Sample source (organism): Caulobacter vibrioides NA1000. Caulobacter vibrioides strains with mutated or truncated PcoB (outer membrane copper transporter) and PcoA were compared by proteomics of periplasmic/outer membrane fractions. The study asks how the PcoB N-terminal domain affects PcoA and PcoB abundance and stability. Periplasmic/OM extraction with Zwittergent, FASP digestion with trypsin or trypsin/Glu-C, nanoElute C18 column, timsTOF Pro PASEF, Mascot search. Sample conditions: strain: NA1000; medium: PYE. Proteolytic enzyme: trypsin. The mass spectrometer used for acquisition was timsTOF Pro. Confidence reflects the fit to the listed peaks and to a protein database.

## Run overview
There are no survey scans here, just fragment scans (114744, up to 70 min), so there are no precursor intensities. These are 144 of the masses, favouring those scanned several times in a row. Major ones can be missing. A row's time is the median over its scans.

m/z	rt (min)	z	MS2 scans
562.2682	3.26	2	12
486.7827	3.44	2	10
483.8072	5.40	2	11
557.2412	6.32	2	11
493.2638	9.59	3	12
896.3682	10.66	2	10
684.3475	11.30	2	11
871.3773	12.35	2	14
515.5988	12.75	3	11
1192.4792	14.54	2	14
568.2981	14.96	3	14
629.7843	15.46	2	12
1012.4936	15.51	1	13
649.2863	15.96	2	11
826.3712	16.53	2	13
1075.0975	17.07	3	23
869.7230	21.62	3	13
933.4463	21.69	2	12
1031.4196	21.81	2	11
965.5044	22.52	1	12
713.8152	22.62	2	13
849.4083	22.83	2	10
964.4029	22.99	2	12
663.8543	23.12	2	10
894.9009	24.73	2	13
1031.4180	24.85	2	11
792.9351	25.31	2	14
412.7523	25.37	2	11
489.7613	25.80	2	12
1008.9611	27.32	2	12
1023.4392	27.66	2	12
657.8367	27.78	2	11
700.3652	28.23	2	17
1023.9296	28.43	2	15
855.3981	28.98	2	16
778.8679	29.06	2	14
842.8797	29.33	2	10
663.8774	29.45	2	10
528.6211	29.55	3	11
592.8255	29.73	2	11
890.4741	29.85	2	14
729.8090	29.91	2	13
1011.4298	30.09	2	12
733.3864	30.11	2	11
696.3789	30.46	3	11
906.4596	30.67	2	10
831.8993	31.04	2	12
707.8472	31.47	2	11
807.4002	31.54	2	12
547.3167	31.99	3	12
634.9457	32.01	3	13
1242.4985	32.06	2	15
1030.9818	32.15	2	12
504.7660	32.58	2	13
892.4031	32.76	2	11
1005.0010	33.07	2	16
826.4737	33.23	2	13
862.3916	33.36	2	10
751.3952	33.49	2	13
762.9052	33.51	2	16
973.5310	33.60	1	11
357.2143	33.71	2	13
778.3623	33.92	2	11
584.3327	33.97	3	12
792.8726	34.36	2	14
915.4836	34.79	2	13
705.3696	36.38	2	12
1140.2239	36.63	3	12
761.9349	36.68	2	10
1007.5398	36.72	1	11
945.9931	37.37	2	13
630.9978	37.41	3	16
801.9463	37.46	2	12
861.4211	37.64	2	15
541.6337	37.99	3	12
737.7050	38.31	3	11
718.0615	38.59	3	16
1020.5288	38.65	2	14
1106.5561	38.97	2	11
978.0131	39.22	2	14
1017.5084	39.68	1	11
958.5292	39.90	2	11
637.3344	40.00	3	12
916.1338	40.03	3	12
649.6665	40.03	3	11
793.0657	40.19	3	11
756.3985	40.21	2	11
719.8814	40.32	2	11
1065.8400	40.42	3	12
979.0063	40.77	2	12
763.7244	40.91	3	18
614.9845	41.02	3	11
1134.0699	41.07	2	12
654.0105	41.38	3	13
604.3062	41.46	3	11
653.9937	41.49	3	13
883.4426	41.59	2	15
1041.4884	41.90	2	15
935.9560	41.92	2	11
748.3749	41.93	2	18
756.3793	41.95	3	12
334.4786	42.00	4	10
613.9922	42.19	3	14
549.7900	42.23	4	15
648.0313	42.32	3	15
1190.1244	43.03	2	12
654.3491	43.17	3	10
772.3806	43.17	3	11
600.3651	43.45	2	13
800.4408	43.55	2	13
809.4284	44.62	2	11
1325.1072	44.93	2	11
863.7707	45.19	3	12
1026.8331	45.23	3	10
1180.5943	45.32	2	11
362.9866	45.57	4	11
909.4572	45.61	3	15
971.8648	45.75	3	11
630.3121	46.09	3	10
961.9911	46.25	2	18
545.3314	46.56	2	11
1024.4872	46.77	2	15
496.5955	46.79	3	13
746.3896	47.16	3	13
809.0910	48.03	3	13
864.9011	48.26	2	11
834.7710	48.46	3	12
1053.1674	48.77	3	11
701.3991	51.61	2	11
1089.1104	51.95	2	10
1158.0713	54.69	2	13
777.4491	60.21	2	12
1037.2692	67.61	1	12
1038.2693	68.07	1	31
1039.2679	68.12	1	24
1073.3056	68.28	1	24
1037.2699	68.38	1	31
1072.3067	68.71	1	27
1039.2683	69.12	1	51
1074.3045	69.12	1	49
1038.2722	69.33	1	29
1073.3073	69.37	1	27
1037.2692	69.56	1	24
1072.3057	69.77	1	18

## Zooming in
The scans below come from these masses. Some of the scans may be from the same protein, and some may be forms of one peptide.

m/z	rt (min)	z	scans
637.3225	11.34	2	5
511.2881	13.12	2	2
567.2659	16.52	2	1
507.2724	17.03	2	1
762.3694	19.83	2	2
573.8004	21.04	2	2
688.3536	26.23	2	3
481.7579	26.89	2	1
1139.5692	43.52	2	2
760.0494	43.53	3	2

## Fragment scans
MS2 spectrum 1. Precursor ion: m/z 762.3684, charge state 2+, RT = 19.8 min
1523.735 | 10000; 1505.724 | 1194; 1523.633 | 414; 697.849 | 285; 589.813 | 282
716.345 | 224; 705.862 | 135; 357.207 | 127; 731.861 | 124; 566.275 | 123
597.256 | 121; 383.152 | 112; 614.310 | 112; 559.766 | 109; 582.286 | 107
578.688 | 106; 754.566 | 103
Labelled peaks: 582.286 (y5), 589.813 (y10++), 697.849 (y12++ +TD), 716.345 (b6), 1523.735 (precursor)
Top candidate: ETDTLRPENSFSK (confidence 0.90)

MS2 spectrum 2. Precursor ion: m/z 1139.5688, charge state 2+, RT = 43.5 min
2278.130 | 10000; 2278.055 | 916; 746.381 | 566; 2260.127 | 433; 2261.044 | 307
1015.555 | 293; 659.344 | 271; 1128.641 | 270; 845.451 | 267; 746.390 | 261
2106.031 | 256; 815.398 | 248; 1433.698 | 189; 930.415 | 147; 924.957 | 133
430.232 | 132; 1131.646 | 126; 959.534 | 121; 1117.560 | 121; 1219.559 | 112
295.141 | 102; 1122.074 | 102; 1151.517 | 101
Labelled peaks: 659.344 (y7), 746.381 (y8 +S), 845.451 (y9 +V), 1015.555 (y11 +GI), 1128.641 (y12 +L), 924.957 (y19++), 2106.031 (y22 +GTV), 430.232 (b5), 815.398 (b9), 930.415 (b10 +D), 1433.698 (b15), 2278.130 (precursor)
Top candidate: TAGTVGEQADGYLGIVSGGDAALR (confidence 0.90)

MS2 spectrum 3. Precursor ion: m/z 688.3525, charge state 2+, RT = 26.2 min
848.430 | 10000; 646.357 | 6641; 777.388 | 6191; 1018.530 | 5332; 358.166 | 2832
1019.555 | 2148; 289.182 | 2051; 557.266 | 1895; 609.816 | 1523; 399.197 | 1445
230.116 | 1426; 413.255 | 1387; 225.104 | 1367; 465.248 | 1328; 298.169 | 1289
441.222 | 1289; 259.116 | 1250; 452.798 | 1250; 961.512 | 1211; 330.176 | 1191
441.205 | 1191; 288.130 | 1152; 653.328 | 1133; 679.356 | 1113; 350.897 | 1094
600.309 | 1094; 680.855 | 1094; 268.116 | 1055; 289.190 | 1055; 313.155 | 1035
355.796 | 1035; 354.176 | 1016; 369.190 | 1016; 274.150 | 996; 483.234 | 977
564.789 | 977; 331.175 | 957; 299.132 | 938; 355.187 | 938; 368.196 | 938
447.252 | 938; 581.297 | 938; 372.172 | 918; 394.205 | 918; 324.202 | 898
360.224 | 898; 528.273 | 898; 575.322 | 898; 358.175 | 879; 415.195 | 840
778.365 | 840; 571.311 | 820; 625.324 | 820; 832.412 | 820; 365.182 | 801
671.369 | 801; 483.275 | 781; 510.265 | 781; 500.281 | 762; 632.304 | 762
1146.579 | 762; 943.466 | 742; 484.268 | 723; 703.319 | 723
Labelled peaks: 289.190 (y3 +AAK), 360.224 (y4 +A), 447.252 (y5 +S), 575.322 (y6 +Q), 646.357 (y7 +A), 777.388 (y8 +M), 848.430 (y9 +A), 961.512 (y10 +L), 1018.530 (y11 +G), 1146.579 (y13 +GA), 230.116 (b3 +SAA), 358.175 (b5 +GA), 415.195 (b6 +G), 528.273 (b7 +L), 564.789 (y13-H2O++), 600.309 (y14-H2O++), 510.265 (b7-H2O), 581.297 (b8-H2O), 330.176 (a5), 500.281 (a7), 679.356 (precursor-H2O++)
Top candidate: SAAGAGLAMAQSAAAK (confidence 0.99)

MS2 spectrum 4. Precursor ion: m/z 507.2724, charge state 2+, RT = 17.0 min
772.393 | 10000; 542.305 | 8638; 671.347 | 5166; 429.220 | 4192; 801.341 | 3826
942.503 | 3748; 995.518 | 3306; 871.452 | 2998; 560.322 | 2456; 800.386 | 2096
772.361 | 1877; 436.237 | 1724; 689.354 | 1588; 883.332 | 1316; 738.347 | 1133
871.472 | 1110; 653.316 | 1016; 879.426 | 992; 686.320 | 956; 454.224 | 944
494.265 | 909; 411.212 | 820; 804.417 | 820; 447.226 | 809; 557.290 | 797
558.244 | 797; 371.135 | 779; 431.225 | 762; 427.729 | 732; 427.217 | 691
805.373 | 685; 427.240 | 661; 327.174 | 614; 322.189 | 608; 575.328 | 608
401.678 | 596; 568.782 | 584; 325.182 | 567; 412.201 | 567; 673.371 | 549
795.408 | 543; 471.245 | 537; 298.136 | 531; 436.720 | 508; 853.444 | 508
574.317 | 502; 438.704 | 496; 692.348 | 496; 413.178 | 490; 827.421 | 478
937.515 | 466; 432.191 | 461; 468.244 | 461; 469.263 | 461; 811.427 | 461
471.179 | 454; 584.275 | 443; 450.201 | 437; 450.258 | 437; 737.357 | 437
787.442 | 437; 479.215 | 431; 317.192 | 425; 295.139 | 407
Labelled peaks: 429.220 (y4), 542.305 (y5 +I), 671.347 (y6 +E), 772.393 (y7 +T), 871.472 (y8 +V), 436.237 (y8++), 942.503 (y9 +A), 411.212 (y4-H2O), 327.174 (y6-H2O++), 853.444 (y8-H2O), 454.224 (b5-H2O)
Top candidate: AAVTEINT(-18.01)GR (confidence 0.85) / other (confidence 0.15)

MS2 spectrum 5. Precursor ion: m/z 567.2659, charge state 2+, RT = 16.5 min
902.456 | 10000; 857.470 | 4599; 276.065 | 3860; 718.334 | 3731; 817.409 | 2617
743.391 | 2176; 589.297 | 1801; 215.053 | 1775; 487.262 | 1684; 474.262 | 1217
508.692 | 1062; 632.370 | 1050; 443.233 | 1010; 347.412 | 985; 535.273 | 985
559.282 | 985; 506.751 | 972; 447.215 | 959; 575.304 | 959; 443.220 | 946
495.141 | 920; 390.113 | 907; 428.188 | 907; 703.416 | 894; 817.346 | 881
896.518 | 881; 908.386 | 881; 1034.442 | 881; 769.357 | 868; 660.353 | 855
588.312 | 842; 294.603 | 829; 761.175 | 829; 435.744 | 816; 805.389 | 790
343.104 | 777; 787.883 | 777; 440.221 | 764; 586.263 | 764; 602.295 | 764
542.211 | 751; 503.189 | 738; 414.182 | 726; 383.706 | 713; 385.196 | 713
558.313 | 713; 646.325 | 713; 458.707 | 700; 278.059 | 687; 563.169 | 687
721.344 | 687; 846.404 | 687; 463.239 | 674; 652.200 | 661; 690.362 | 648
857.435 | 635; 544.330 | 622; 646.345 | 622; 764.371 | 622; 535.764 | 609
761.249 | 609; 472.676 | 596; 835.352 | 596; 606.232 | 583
Labelled peaks: 474.262 (y4), 589.297 (y5 +D), 718.334 (y6 +E), 817.409 (y7 +V), 1034.442 (y9 +GC(+57.02))
Top candidate: VGC(+57.02)VEDEAVR (confidence 0.90)

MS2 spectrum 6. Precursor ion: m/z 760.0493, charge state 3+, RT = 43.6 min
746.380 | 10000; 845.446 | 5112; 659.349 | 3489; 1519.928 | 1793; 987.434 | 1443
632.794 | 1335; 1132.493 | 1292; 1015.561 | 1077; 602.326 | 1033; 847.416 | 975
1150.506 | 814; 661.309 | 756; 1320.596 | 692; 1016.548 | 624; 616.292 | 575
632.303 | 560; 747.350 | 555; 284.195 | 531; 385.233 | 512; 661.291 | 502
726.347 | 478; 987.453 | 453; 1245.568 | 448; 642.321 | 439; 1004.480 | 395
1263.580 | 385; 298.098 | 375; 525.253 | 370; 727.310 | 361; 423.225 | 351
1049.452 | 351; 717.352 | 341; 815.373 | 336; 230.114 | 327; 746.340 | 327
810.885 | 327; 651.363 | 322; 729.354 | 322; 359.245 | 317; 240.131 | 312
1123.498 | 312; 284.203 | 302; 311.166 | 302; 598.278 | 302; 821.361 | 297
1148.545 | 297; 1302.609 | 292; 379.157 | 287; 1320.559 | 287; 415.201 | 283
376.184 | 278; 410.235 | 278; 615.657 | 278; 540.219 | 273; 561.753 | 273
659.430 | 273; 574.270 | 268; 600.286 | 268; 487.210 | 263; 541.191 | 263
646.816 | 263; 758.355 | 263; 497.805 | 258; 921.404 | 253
The same neutral mass as scan 2, at another charge and at about the same time. Recurring here: scan 2's y7, y8, y9 and y11.
Labelled peaks: 359.245 (y3 +ALR), 602.326 (y6 +GDA), 659.349 (y7 +G), 746.380 (y8 +S), 845.446 (y9 +V), 423.225 (y9++), 1015.561 (y11 +GI), 230.114 (b3 +TAG), 616.292 (b7), 987.434 (b11), 1150.506 (b12 +Y), 1263.580 (b13 +L), 1320.596 (b14 +G), 642.321 (y7-NH3), 729.354 (y8-NH3), 598.278 (b7-H2O), 726.347 (b8-H2O), 1132.493 (b12-H2O), 1245.568 (b13-H2O), 1302.609 (b14-H2O), 284.195 (LGI internal)
Top candidate: TAGTVGEQADGYLGIVSGGDAALR (confidence 0.90)

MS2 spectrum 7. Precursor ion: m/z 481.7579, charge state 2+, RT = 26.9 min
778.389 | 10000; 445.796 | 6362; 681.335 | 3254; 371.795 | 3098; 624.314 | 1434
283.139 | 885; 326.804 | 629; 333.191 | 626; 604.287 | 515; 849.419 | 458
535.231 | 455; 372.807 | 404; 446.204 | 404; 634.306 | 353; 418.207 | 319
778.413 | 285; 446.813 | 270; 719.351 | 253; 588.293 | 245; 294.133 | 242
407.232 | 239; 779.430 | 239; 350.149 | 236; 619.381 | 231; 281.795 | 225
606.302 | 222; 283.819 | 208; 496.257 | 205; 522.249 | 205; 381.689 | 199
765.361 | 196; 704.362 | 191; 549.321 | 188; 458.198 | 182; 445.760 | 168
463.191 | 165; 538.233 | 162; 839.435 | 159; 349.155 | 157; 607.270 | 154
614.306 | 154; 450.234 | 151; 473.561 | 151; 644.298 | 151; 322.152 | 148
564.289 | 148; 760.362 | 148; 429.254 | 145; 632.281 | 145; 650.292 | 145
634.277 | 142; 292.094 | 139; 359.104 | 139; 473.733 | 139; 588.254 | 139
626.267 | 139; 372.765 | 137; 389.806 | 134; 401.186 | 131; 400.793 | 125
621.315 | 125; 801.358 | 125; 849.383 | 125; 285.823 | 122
Labelled peaks: 333.191 (y2 +WK), 496.257 (y3 +Y), 624.314 (y4 +Q), 681.335 (y5 +G), 778.389 (y6 +P), 849.419 (y7 +A), 606.302 (y4-H2O), 450.234 (b5-NH3), 283.139 (PGQ internal), 322.152 (YW-CO internal), 350.149 (YW internal), 446.204 (PGQY internal), 535.231 (GQYW internal), 632.281 (PGQYW internal)
Top candidate: LAPGQYWK (confidence 0.99)

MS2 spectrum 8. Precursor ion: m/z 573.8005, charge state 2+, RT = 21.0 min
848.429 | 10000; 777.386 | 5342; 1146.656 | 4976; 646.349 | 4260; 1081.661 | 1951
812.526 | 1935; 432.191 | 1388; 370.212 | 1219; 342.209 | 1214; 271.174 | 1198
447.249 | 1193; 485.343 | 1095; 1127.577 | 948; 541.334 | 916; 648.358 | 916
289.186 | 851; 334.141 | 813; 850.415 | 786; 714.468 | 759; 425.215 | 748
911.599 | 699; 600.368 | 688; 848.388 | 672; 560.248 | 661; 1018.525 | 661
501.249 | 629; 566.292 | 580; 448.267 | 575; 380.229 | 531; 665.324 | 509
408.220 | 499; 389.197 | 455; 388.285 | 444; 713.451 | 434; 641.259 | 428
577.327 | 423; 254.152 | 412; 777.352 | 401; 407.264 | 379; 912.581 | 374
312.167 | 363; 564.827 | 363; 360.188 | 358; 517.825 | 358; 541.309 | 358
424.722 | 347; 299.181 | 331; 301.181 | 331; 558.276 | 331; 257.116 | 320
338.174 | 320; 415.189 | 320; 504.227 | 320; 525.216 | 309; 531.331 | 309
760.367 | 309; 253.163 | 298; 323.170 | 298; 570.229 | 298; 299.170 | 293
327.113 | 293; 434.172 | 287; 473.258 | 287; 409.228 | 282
Relative to scan 3, the neutral mass is about 229.10 Da lighter. Recurring here: scan 3's y3, y5, y7, y8, y9 and y11. Shifted by that mass: scan 3's b7 to 299.170 (b4 here).
Labelled peaks: 289.186 (y3 +AAK), 447.249 (y5 +SA), 646.349 (y7 +AQ), 777.386 (y8 +M), 389.197 (y8++), 848.429 (y9 +A), 424.722 (y9++), 1018.525 (y11 +GL), 299.170 (b4), 370.212 (b5 +A), 501.249 (b6 +M), 271.174 (y3-H2O), 760.367 (y8-NH3)
Top candidate: GAGLAMAQSAAAK (confidence 0.99)

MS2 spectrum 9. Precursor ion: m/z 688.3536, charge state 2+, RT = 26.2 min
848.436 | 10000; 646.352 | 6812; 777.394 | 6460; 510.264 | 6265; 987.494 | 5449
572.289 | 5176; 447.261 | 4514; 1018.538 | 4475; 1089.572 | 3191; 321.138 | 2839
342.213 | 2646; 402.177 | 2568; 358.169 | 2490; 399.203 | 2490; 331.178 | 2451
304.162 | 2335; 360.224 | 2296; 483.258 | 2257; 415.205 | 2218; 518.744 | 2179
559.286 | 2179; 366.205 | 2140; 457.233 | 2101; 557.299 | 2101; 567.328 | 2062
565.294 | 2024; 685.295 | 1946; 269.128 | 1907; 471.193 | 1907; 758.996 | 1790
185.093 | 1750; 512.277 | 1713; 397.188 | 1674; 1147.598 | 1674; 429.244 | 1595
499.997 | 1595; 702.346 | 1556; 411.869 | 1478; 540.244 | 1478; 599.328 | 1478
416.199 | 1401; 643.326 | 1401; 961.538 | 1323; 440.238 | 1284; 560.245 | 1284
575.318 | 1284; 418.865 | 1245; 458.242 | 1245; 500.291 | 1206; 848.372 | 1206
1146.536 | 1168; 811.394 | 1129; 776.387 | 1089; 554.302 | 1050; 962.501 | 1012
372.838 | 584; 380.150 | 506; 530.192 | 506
Same precursor as scan 3 and at about the same time. The peaks in common include that scan's b5, y4, y5, y6, y7, y8, y9 and y11.
Labelled peaks: 360.224 (y4), 447.261 (y5 +S), 575.318 (y6 +Q), 646.352 (y7 +A), 777.394 (y8 +M), 848.436 (y9 +A), 1018.538 (y11 +GL), 1089.572 (y12 +A), 358.169 (b5), 342.213 (y4-H2O), 429.244 (y5-H2O), 557.299 (y6-H2O), 416.199 (y9-NH3++), 565.294 (y13-NH3++), 269.128 (b4-H2O), 397.188 (b6-H2O), 510.264 (b7-H2O)
Top candidate: SAAGAGLAMAQSAAAK (confidence 0.99)

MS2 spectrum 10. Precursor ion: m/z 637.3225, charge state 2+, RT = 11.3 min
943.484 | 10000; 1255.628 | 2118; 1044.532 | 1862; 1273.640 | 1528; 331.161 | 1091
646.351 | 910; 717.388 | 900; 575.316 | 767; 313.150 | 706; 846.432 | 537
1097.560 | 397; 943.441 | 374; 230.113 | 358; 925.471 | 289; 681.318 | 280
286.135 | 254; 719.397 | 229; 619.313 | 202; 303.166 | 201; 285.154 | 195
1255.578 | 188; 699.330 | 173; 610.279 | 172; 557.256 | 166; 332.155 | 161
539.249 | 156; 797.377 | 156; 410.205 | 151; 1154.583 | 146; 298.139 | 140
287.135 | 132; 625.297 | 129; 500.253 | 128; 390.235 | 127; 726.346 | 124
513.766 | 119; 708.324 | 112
Labelled peaks: 390.235 (y4), 575.316 (y6 +GQ), 646.351 (y7 +A), 717.388 (y8 +A), 846.432 (y9 +E), 943.484 (y10 +P), 1044.532 (y11 +T), 230.113 (b3 +TGA), 331.161 (b4 +T), 557.256 (b6 +PE), 699.330 (b8 +AA), 925.471 (y10-H2O), 513.766 (y11-H2O++), 1097.560 (y12-H2O), 1154.583 (y13-H2O), 313.150 (b4-H2O), 410.205 (b5-H2O), 539.249 (b6-H2O), 610.279 (b7-H2O), 681.318 (b8-H2O), 303.166 (a4), 1273.640 (precursor), 298.139 (PEA internal)
Top candidate: TGATPEAAGQATAK (confidence 0.99)

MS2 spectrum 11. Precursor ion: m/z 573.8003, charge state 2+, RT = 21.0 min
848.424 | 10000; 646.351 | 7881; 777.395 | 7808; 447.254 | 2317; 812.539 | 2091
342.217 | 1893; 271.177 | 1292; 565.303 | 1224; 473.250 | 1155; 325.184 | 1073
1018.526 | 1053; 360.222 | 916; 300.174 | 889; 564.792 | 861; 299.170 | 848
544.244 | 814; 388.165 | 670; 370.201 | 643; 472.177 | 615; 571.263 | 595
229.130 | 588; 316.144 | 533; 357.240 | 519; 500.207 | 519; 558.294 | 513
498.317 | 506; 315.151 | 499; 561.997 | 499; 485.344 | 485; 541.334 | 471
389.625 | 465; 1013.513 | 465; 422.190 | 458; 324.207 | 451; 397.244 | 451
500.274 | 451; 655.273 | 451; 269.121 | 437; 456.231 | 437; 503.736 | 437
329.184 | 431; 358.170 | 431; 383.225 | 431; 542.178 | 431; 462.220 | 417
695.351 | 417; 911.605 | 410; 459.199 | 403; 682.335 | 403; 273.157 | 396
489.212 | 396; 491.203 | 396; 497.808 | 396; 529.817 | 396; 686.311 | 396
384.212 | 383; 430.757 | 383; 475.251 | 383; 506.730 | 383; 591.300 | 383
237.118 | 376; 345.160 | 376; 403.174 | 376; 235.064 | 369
The same precursor as scan 8 and at about the same time. Recurring here: that scan's b4, y5, y7, y8, y9 and y11.
Labelled peaks: 360.222 (y4), 447.254 (y5 +S), 646.351 (y7 +AQ), 777.395 (y8 +M), 848.424 (y9 +A), 1018.526 (y11 +GL), 299.170 (b4), 271.177 (y3-H2O), 682.335 (b8-H2O), 564.792 (precursor-H2O++), 358.170 (AQSA internal)
Top candidate: GAGLAMAQSAAAK (confidence 0.99)

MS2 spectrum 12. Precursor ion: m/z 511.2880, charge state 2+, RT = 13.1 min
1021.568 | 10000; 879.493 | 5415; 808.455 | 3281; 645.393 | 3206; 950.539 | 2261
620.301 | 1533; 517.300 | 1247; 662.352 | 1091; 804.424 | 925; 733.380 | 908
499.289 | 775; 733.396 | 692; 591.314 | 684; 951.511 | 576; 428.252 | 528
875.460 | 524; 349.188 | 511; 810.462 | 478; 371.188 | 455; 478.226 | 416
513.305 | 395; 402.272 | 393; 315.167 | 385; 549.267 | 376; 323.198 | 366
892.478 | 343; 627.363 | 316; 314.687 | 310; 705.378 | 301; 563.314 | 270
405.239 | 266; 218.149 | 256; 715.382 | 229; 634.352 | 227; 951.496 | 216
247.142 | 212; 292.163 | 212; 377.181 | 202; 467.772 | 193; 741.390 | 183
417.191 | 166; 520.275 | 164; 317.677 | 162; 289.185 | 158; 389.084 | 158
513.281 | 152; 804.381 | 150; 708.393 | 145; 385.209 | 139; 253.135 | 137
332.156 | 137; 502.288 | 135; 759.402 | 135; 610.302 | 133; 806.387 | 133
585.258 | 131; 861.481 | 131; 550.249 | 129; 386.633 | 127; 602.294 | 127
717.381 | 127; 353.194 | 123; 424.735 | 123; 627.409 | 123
Labelled peaks: 218.149 (y2 +AK), 289.185 (y3 +A), 402.272 (y4 +I), 517.300 (y5 +D), 645.393 (y6 +K), 323.198 (y6++), 808.455 (y7 +Y), 879.493 (y8 +A), 950.539 (y9 +A), 377.181 (b4), 620.301 (b6 +KD), 733.396 (b7 +I), 804.424 (b8 +A), 875.460 (b9 +A), 499.289 (y5-H2O), 314.687 (y6-NH3++), 861.481 (y8-H2O), 602.294 (b6-H2O), 715.382 (b7-H2O), 349.188 (a4), 502.288 (precursor-H2O++), 1021.568 (precursor), 292.163 (YK internal), 428.252 (KDIA internal), 478.226 (AYKD internal), 520.275 (YKDI internal)
Top candidate: AAAYKDIAAK (confidence 0.99)

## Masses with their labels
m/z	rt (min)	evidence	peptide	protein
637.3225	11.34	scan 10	TGATPEAAGQATAK	DUF1318 domain-containing protein (A0A0H3CDZ2)
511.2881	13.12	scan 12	AAAYKDIAAK	DUF1318 domain-containing protein (A0A0H3CDZ2)
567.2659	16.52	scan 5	VGC(+57.02)VEDEAVR	L-aminopeptidase/D-esterase dmpA (A0A0H3C8M9)
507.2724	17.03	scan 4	AAVTEINT(-18.01)GR	DUF1318 domain-containing protein (A0A0H3CDZ2)
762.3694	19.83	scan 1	ETDTLRPENSFSK	L-aminopeptidase/D-esterase dmpA (A0A0H3C8M9)
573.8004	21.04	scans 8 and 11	GAGLAMAQSAAAK	DUF1318 domain-containing protein (A0A0H3CDZ2)
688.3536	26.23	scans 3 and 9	SAAGAGLAMAQSAAAK	DUF1318 domain-containing protein (A0A0H3CDZ2)
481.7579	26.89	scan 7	LAPGQYWK	DUF1318 domain-containing protein (A0A0H3CDZ2)
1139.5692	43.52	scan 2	TAGTVGEQADGYLGIVSGGDAALR	DUF1318 domain-containing protein (A0A0H3CDZ2)
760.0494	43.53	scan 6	TAGTVGEQADGYLGIVSGGDAALR	DUF1318 domain-containing protein (A0A0H3CDZ2)

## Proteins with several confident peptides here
- Scans 1 and 5: 2 peptides of L-aminopeptidase/D-esterase dmpA (CCNA_02269, A0A0H3C8M9). These scans cover residues 18-27 and 54-66 of its 330 residues.
- Scans 2, 3, 4, 6, 7, 8, 9, 10, 11 and 12: 7 peptides of DUF1318 domain-containing protein (CCNA_03667, A0A0H3CDZ2). These scans cover residues 16-31, 39-96 and 102-109 of its 118 residues.